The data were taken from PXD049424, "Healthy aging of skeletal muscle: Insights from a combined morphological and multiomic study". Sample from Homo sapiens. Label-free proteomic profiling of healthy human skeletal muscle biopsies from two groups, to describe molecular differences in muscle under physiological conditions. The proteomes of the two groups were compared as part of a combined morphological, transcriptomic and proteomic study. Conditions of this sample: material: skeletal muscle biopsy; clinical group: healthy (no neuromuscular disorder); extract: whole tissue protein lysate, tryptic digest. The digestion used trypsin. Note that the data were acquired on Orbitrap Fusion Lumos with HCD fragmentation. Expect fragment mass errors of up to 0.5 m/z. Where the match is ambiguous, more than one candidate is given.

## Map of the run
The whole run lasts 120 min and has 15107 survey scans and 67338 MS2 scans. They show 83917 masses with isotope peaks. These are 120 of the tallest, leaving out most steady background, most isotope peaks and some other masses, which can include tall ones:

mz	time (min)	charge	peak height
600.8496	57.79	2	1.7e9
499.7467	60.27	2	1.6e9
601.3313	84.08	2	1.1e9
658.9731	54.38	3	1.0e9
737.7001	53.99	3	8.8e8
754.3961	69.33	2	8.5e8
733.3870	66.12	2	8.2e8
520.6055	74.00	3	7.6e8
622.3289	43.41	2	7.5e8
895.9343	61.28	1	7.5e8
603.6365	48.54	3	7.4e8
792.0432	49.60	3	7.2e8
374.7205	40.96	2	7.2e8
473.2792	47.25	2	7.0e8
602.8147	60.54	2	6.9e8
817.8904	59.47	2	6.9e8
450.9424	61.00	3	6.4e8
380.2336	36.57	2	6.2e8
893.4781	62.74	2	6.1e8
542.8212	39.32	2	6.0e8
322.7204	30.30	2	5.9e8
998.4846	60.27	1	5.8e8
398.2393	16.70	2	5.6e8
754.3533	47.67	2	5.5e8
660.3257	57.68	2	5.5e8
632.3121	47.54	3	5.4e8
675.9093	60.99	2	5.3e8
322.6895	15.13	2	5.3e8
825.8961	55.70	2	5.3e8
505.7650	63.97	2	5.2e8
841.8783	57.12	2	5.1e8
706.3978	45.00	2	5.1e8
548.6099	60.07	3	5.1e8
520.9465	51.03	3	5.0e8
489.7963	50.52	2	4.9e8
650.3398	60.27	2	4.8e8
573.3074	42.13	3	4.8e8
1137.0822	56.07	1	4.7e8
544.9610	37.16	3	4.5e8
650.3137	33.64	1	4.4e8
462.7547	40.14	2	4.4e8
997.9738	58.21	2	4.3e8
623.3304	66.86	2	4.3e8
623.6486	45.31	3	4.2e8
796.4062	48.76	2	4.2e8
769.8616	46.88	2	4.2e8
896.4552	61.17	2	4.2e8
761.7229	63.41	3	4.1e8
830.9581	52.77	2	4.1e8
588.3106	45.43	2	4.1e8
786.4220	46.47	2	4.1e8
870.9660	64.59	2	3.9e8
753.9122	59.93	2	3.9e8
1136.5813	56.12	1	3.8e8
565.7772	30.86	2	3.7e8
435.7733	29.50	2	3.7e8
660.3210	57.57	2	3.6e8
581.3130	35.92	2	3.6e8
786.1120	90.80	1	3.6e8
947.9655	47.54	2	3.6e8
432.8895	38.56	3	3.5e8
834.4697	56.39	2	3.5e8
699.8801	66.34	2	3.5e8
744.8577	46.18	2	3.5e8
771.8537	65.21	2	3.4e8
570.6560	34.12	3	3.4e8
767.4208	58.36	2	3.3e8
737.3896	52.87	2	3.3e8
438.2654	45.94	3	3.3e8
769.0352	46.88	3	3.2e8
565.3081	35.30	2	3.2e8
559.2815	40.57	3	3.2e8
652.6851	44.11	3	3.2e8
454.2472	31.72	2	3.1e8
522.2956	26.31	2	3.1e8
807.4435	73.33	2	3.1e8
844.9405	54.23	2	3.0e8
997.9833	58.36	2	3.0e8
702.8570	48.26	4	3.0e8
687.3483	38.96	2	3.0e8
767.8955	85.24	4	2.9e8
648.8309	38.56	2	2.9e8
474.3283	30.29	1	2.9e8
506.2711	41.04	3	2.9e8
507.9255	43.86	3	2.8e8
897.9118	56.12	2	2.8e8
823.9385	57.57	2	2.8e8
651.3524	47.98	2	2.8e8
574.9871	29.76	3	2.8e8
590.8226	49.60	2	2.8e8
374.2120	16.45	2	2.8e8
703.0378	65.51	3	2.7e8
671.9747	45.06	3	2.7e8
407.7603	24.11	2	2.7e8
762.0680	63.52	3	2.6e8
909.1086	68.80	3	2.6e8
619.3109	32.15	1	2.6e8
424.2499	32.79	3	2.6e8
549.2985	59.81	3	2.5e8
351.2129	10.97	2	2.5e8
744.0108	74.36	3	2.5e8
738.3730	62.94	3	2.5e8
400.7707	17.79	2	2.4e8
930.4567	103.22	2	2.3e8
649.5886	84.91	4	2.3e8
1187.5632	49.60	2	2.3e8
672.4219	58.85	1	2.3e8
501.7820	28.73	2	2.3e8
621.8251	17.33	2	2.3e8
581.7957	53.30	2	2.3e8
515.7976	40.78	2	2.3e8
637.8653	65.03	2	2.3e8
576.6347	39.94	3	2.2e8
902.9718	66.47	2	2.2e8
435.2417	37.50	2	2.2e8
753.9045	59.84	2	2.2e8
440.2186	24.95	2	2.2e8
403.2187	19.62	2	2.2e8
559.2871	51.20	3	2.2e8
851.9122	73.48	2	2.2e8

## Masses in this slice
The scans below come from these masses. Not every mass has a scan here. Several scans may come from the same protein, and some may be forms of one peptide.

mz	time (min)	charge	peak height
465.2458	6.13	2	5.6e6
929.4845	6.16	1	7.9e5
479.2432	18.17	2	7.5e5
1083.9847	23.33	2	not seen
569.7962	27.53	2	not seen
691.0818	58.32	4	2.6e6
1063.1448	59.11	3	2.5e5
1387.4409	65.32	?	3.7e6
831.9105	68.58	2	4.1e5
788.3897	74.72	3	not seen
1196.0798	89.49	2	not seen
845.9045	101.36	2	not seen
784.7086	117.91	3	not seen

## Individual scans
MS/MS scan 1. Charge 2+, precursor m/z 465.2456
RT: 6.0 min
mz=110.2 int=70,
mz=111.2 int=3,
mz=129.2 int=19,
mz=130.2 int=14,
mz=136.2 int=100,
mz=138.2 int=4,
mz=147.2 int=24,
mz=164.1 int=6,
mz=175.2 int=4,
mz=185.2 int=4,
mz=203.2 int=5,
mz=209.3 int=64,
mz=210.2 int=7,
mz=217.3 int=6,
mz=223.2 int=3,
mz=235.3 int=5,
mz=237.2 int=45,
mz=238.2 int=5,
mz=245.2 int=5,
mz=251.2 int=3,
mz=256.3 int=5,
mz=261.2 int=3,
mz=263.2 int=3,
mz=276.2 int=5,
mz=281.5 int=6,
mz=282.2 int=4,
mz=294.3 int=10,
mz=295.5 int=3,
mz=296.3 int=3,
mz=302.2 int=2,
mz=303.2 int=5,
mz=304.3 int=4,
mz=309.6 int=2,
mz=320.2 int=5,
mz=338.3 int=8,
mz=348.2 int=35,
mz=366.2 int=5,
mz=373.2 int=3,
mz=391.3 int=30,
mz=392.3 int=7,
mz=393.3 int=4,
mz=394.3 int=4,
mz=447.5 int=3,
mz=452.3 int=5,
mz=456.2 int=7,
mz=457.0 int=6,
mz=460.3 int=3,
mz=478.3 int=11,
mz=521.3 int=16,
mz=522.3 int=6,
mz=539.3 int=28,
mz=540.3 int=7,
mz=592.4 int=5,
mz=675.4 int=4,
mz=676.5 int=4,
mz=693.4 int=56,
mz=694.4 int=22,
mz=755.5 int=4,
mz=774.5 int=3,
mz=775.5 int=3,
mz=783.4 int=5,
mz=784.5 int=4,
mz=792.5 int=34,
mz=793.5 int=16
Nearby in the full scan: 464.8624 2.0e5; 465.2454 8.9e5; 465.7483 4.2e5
Peptide candidates:
* HVTNSPFK 99%
Protein: Filamin-C (FLNC, Q14315)
Peak labels:
a2	209.3
y6	693.4
b2	237.2
y7	792.5
y3	391.3
b5	539.3
y1	147.2
y6 isotope	694.4
y1-18	129.2
b5-18	521.3
y7 isotope	793.5
y4	478.3
y2	294.3
b3	338.3
b5 isotope	540.3
y3 isotope	392.3
b7	783.4
b4	452.3
y2-18	276.2
b3-18	320.2
y5	592.4
y6-18	675.4
a7	755.5
y7-18	774.5
y4-18	460.3
y3-18	373.2

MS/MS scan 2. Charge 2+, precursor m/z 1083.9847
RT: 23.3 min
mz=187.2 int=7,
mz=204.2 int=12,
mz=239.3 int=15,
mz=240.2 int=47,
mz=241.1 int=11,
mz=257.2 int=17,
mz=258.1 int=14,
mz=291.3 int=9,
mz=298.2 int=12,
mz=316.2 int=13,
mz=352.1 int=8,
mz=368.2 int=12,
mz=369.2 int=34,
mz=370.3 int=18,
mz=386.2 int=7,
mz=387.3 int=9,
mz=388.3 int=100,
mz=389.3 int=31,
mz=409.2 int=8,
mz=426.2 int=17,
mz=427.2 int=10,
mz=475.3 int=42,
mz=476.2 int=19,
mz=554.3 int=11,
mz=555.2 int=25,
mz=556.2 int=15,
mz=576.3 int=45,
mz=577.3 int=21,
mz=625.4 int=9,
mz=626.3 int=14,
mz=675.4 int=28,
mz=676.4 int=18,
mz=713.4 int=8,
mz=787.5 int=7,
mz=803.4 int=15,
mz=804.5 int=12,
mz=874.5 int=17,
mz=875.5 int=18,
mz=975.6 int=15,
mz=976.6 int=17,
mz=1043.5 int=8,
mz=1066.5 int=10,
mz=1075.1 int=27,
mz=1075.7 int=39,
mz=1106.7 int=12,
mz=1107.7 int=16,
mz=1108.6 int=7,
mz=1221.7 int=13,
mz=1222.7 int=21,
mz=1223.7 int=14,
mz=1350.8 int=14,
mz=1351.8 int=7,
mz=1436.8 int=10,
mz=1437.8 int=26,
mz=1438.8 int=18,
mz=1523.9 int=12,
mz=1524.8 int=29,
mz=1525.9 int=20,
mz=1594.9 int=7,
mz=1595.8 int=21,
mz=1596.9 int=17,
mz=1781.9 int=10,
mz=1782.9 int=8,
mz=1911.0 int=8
Peptide candidates:
* QQEGEASSQDMTAQVTSPSGK picked at isotope +1 75%
* QQEGEASSQ[Deamidated]DMTAQVTSPSGK 10%
Protein: Filamin-C (FLNC, Q14315)
Peak labels (first sequence):
y4	388.3
b2-17	240.2
y6	576.3
y5	475.3
b3-17	369.2
y4 isotope	389.3
y7	675.4
b5-17	555.2
y6 isotope	577.3
b4-17	426.2
y9	874.5
b2	257.2
y8	803.4
y10	975.6
b6-17	626.3
y12	1221.7
y15	1523.9
b3-18	368.2
y2	204.2
y11	1106.7
b5-18	554.3
y14	1436.8
y3	291.3
b6-18	625.4
b7-17	713.4
b10-17	1043.5
y2-17	187.2
b3	386.2
y16	1594.9

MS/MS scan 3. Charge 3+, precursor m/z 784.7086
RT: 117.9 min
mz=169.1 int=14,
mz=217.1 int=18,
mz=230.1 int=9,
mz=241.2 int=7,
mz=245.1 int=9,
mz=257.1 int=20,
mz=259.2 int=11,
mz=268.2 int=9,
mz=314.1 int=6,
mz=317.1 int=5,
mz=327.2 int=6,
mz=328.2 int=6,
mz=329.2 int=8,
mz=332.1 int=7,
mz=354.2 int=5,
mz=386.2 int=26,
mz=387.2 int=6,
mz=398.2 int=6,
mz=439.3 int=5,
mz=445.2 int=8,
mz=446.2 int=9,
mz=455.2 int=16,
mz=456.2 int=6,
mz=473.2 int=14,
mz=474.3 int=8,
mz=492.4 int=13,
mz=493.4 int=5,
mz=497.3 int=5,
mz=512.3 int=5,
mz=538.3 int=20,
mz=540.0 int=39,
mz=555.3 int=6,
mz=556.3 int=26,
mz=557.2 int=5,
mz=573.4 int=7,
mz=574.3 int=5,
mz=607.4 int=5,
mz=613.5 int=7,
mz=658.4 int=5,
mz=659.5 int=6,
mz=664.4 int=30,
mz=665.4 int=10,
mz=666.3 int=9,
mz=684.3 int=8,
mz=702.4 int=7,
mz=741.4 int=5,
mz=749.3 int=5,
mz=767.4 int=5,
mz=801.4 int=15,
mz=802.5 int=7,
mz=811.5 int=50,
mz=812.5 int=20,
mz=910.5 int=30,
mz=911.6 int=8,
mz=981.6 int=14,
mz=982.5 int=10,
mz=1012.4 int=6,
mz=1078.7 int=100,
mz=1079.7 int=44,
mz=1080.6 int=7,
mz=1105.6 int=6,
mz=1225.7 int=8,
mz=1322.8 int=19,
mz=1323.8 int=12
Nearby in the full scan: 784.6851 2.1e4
Peptide candidates:
* [Formyl]-VEESTQVGGDPFPAVFGDFLGR 90%
Protein: Filamin-C (FLNC, Q14315)
Peak labels:
y10	1078.7
y7	811.5
y10 isotope	1079.7
y10^2	540.0
y6	664.4
y8	910.5
b3	386.2
b5-18	556.3
b2	257.1
y7 isotope	812.5
y12	1322.8
b4-18	455.2
b7	801.4
b4	473.2
y9	981.6
y4	492.4
y12 isotope	1323.8
y6 isotope	665.4
y9 isotope	982.5
a4	445.2
y8 isotope	911.6
b6-18	684.3
y11	1225.7
b6	702.4
y11^2	613.5
b7 isotope	802.5
b11-18^2	555.3
y3-18	327.2
b10-18	1012.4
b3 isotope	387.2
b4-18 isotope	456.2
y4 isotope	493.4
y15-18^2	767.4
y5	607.4
b5	574.3
b5-18 isotope	557.2

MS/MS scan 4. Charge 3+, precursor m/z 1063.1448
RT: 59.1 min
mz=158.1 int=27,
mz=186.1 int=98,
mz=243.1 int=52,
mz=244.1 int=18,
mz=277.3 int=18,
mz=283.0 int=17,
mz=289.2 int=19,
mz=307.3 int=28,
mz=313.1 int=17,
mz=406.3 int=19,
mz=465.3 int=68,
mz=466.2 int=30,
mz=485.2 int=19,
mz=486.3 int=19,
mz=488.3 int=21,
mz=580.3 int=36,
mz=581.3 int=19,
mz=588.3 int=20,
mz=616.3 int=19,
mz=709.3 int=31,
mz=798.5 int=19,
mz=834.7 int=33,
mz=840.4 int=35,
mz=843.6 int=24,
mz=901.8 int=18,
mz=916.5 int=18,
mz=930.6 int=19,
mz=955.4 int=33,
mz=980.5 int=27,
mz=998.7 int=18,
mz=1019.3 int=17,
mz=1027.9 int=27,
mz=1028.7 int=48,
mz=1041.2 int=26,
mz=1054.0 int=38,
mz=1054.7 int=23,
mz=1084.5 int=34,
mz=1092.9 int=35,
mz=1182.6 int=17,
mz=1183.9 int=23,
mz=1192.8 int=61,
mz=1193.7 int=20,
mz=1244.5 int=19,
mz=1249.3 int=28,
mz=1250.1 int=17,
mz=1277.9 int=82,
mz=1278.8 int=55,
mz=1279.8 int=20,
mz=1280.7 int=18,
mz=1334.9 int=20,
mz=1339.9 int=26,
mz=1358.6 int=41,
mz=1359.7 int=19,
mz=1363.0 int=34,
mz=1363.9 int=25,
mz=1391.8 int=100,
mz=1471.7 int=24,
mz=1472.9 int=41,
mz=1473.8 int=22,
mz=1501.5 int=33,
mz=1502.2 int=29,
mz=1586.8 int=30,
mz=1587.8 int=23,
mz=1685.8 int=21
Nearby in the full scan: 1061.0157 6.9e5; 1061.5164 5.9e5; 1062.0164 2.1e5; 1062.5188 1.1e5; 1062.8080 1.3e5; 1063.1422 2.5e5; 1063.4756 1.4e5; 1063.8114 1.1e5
Peptide candidates:
* NAGYGGLGLSIEGPSKVDINC[Carbamidomethyl]EDMEDGTC[Carbamidomethyl]K picked at isotope +1 60%
* NAGYGGLGLSIEGPSKVDIN[Deamidated]C[Carbamidomethyl]EDMEDGTC[Carbamidomethyl]K 5%
The 1 Da shift has two readings: isotope or deamidation.
Protein: Filamin-C (FLNC, Q14315), if the peptide is right
Peak labels (first sequence):
b2	186.1
y23^2	1277.9
y4	465.3
y21^2	1192.8
b3	243.1
y27^2	1472.9
y11	1358.6
y5	580.3
y7	840.4
y19^2	1092.9
y25^2	1363.0
y9	1084.5
y28^2	1501.5
y8	955.4
y6	709.3
y13	1586.8
y2	307.3
y22^2	1249.3
a2	158.1
y18^2	1027.9
y12	1471.7
y14^2	843.6
y13 isotope	1587.8
y14	1685.8
y10	1244.5
y11 isotope	1359.7
b7-17	616.3
y2-18	289.2
b4	406.3

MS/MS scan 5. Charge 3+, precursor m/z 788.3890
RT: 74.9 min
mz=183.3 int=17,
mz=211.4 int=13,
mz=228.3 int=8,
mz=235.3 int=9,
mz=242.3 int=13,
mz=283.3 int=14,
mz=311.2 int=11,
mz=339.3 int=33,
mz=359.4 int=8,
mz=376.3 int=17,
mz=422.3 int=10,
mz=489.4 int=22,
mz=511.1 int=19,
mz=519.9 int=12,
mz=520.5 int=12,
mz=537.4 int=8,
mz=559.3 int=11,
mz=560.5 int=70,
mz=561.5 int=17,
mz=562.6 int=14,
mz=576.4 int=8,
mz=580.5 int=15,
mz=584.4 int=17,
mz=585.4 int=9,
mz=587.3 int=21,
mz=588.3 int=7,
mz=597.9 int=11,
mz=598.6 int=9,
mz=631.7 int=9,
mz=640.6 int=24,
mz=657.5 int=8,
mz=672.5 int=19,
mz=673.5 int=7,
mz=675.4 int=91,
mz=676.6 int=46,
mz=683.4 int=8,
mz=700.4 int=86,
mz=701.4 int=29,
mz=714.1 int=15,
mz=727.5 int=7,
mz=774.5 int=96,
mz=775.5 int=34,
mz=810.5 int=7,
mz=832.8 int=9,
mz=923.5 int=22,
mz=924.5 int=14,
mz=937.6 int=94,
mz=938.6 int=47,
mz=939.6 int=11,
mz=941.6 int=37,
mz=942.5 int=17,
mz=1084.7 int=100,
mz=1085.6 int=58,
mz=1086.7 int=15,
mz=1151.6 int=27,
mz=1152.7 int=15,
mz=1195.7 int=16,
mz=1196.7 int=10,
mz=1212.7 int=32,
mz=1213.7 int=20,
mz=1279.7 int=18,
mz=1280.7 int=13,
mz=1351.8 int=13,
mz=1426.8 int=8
Peptide candidates:
* YDGNHIPGSPLQFYVDAINSR 99%
Protein: Filamin-C (FLNC, Q14315)
Peak labels:
y9	1084.7
y7	774.5
y8	937.6
y6	675.4
b6	700.4
y5	560.5
y9 isotope	1085.6
y8 isotope	938.6
y6 isotope	676.6
b9	941.6
y7 isotope	775.5
y10	1212.7
b6 isotope	701.4
b11	1151.6
b12^2	640.6
y4	489.4
b9-18	923.5
b5	587.3
y10 isotope	1213.7
b10-18^2	511.1
b12	1279.7
y5 isotope	561.5
y3	376.3
b9 isotope	942.5
y10-17	1195.7
b11 isotope	1152.7
b13^2	714.1
b12 isotope	1280.7
b10^2	519.9
a5	559.3
y10-18^2	597.9
y10-17 isotope	1196.7
y15^2	832.8
y6-18	657.5
b13	1426.8
b6-17	683.4
b11^2	576.4
y3-17	359.4
b5 isotope	588.3

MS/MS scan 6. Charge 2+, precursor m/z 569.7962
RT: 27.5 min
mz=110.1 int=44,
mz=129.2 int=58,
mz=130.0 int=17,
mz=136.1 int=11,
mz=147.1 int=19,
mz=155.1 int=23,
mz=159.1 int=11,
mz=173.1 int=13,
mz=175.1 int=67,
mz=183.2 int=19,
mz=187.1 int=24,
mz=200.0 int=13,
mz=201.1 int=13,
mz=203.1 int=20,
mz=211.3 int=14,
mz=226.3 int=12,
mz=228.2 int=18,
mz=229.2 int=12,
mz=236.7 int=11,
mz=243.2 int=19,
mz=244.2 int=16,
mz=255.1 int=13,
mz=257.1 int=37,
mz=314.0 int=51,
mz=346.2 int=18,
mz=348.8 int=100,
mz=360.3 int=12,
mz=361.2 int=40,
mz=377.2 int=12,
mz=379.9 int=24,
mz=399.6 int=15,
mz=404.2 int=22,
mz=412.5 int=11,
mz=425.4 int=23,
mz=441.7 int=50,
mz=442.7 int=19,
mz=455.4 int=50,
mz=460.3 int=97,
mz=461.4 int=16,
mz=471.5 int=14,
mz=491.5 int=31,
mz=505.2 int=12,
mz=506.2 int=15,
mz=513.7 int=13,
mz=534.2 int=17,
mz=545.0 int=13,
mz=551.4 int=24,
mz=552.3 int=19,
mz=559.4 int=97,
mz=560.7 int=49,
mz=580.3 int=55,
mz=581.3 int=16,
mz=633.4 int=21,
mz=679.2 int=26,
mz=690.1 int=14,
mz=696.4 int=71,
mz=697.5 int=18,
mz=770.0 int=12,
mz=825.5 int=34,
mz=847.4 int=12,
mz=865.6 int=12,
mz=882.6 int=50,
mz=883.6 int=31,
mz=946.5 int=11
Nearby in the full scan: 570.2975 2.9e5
Peptide candidates:
* [Formyl]-EVGEHVVSVR 75%
Protein: Filamin-C (FLNC, Q14315), if the peptide is right
Peak labels:
y6^2	348.8
y4	460.3
y5	559.4
y6	696.4
y1	175.1
b5	580.3
b3	314.0
y8^2	441.7
y8	882.6
parent-18^2	560.7
immonium H	110.1
y3	361.2
b2	257.1
y7	825.5
y8 isotope	883.6
y9^2	491.5
y6 isotope	697.5
y4 isotope	461.4
b5 isotope	581.3
b8-18	847.4
b8 or y8-17	865.6
b9-18	946.5

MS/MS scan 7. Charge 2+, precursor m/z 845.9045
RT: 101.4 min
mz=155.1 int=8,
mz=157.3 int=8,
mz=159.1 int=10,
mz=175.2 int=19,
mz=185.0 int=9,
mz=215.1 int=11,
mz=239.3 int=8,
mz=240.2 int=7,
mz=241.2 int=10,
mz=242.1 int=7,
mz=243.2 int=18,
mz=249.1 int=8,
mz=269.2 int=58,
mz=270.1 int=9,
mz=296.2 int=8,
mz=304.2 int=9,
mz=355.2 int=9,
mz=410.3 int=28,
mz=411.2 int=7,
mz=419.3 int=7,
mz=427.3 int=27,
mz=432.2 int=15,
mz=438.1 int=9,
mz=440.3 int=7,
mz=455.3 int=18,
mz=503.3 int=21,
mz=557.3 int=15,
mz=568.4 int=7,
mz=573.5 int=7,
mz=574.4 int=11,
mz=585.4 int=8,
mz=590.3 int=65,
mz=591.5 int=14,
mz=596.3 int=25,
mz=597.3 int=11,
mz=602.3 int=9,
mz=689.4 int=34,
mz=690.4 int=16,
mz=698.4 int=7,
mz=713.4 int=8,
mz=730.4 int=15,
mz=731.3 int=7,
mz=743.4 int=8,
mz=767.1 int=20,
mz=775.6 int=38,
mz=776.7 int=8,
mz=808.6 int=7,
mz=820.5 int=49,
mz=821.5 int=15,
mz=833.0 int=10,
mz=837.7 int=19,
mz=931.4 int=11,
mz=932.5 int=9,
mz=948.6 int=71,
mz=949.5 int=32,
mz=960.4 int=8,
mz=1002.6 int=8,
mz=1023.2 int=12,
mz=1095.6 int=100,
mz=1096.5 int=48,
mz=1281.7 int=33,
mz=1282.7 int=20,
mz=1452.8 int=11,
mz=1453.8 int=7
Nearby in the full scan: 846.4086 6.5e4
Peptide candidates:
* [Formyl]-IPGNWFQMVSAQER 90%
Protein: Filamin-C (FLNC, Q14315)
Peak labels:
y9	1095.6
y8	948.6
y5	590.3
y7	820.5
y9 isotope	1096.5
y13^2	775.6
y6	689.4
y10	1281.7
y8 isotope	949.5
b4	410.3
b5	596.3
y4	503.3
y10 isotope	1282.7
y1	175.2
y6 isotope	690.4
y3	432.2
y7 isotope	821.5
y5 isotope	591.5
y8-17	931.4
b5 isotope	597.3
y12	1452.8
immonium W	159.1
y2	304.2
b2	239.3
b8	1002.6
b6	743.4
b3	296.2
y1-18	157.3
a5	568.4
y12 isotope	1453.8
b4 isotope	411.2
y11^2	698.4

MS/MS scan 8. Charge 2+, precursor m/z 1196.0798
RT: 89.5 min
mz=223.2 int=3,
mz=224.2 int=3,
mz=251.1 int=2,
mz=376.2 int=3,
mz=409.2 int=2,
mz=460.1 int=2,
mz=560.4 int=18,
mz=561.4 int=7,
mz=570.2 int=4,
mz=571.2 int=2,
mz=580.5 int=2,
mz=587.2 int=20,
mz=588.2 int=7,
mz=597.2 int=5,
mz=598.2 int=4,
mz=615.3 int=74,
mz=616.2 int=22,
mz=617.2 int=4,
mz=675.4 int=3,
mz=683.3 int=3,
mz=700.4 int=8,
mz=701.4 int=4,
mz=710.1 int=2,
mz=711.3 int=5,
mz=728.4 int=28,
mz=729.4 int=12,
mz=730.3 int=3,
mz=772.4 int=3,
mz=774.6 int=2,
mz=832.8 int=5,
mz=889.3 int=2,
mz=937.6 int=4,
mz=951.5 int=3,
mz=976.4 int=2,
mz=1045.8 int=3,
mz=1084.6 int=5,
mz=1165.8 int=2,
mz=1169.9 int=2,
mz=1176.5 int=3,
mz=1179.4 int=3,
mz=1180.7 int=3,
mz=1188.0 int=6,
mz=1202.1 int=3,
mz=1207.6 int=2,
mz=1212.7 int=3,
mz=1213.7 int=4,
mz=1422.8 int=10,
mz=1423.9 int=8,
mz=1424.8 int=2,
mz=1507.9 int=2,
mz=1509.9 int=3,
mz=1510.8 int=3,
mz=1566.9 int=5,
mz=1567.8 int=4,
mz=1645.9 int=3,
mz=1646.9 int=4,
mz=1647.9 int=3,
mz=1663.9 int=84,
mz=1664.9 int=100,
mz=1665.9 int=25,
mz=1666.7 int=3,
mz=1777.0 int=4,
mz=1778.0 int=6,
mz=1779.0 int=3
Against scan 5, the neutral mass is about 28.00 Da heavier. Recurring here: scan 5's y3, y5, y6, y7, y8, y9, y10 and y15^2. Shifted by that mass: that scan's b5 to 615.3, b6 to 728.4.
Peptide candidates:
* [Formyl]-YDGNHIPGSPLQFYVDAINSR 85%
Protein: Filamin-C (FLNC, Q14315)
Peak labels:
y15 isotope	1664.9
y15	1663.9
b5	615.3
b6	728.4
b5 isotope	616.2
a5	587.2
y5	560.4
b6 isotope	729.4
y12	1422.8
a6	700.4
y12 isotope	1423.9
y5 isotope	561.4
y9	1084.6
b5-18	597.2
y15^2	832.8
b6-17	711.3
y14	1566.9
y15-17	1646.9
y14 isotope	1567.8
y8	937.6
y16	1777.0
y13 isotope	1510.8
y13	1509.9
b9-18	951.5
y6	675.4
y10	1212.7
y15-18	1645.9
y15-17 isotope	1647.9
y3	376.2
b4-18	460.1
y7	774.6

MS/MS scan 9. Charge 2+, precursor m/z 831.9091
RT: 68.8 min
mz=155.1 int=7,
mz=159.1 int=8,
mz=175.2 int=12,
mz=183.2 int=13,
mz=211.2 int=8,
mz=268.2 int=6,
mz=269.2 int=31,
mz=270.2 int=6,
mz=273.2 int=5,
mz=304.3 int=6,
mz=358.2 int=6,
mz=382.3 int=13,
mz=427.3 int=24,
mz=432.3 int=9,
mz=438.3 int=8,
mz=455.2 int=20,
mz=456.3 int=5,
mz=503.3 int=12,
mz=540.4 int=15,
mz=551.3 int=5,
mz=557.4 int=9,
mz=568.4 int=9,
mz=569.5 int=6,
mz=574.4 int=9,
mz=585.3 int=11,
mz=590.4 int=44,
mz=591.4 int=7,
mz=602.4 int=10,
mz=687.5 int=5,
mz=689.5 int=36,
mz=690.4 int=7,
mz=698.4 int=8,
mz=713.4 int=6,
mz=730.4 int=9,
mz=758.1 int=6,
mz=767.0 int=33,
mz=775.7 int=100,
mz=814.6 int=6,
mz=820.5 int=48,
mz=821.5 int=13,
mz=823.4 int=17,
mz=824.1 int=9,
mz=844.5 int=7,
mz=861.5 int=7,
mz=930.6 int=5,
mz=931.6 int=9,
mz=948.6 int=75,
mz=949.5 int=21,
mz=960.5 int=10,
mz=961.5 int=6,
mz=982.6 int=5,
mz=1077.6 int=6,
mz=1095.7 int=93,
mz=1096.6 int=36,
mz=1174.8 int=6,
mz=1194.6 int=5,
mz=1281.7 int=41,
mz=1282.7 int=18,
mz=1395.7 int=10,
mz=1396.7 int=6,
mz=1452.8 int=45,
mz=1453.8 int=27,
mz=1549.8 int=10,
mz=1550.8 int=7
Compared with scan 7, the neutral mass is about 27.99 Da lighter. Shared peaks include that scan's y5, y6, y7, y8, y9, y10, y12 and y13^2. Shifted by that mass: that scan's b2 to 211.2, b3 to 268.2, b4 to 382.3, b5 to 568.4.
Peptide candidates:
* IPGNWFQMVSAQER 99%
Protein: Filamin-C (FLNC, Q14315)
Peak labels:
y13^2	775.7
y9	1095.7
y8	948.6
y7	820.5
y12	1452.8
y5	590.4
y10	1281.7
y6	689.5
y9 isotope	1096.6
y12 isotope	1453.8
y8 isotope	949.5
y10 isotope	1282.7
a5	540.4
y7 isotope	821.5
b4	382.3
a2	183.2
y4	503.3
y1	175.2
y11	1395.7
y13	1549.8
y3	432.3
y8-17	931.6
b5	568.4
b2	211.2
immonium W	159.1
b6-17 or y11^2	698.4
y5 isotope	591.4
y6 isotope	690.4
y13 isotope	1550.8
y11 isotope	1396.7
y2	304.3
b3	268.2
y9-18	1077.6
a6	687.5
b5-17	551.3
y8-18	930.6

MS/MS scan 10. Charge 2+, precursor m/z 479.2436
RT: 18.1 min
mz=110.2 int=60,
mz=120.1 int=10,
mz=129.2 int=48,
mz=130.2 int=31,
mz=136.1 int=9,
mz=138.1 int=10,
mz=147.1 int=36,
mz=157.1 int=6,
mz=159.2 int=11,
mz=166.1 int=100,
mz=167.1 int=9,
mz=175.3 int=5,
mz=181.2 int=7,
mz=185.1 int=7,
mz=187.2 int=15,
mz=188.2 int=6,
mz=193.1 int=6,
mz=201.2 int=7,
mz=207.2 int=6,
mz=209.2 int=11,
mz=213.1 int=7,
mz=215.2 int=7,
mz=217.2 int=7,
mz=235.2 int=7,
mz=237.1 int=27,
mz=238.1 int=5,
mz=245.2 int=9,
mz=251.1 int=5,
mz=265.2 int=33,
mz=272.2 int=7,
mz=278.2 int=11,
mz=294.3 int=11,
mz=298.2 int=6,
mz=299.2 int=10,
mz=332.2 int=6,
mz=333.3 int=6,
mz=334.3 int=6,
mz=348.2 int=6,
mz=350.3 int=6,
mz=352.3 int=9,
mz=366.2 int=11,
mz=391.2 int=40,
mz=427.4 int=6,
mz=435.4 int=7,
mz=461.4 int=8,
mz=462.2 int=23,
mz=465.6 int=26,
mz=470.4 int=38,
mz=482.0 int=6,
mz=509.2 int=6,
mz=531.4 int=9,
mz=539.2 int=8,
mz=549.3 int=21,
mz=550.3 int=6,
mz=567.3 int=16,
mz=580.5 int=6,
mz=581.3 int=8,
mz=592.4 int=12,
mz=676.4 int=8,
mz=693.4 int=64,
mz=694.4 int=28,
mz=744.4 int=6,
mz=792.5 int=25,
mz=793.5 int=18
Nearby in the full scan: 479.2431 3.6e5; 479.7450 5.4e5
Compared with scan 1, this peptide measures about 28.00 Da heavier. Shared peaks include that scan's y1, y2, y3, y5, y6 and y7. Shifted by that mass: that scan's b2 to 265.2, b3 to 366.2, b5 to 567.3.
Peptide candidates:
* [Formyl]-HVTNSPFK 85%
Protein: Filamin-C (FLNC, Q14315)
Peak labels:
b1	166.1
y6	693.4
immonium H	110.2
y1-18	129.2
y3	391.2
parent-18^2	470.4
y1	147.1
b2	265.2
y6 isotope	694.4
a2	237.1
y7	792.5
b4-18	462.2
b5-18	549.3
b5	567.3
y5	592.4
y2	294.3
b3	366.2
immonium F	120.1
a1	138.1
y6-17	676.4
b3-18	348.2

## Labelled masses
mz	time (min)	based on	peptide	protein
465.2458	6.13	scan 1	HVTNSPFK	FLNC
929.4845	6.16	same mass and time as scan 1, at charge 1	HVTNSPFK	FLNC
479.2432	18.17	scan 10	[Formyl]-HVTNSPFK	FLNC
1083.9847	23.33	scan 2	QQEGEASSQDMTAQVTSPSGK picked at isotope +1 (modification uncertain)	FLNC
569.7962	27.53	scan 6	[Formyl]-EVGEHVVSVR (uncertain)	FLNC, if the peptide is right
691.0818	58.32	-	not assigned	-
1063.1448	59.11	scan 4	NAGYGGLGLSIEGPSKVDINC[Carbamidomethyl]EDMEDGTC[Carbamidomethyl]K picked at isotope +1 (uncertain)	FLNC, if the peptide is right
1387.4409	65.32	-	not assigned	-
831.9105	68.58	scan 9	IPGNWFQMVSAQER	FLNC
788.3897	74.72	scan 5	YDGNHIPGSPLQFYVDAINSR	FLNC
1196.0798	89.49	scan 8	[Formyl]-YDGNHIPGSPLQFYVDAINSR	FLNC
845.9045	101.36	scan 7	[Formyl]-IPGNWFQMVSAQER	FLNC
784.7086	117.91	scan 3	[Formyl]-VEESTQVGGDPFPAVFGDFLGR	FLNC

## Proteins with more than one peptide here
- Scans 1, 2, 3, 5, 7, 8, 9 and 10: 5 peptides of Filamin-C (FLNC, Q14315). These scans cover residues 1840-1860, 2023-2030, 2160-2173, 2207-2228 and 2240-2260 of its 2725 residues. Scans 4 and 6 may belong here too.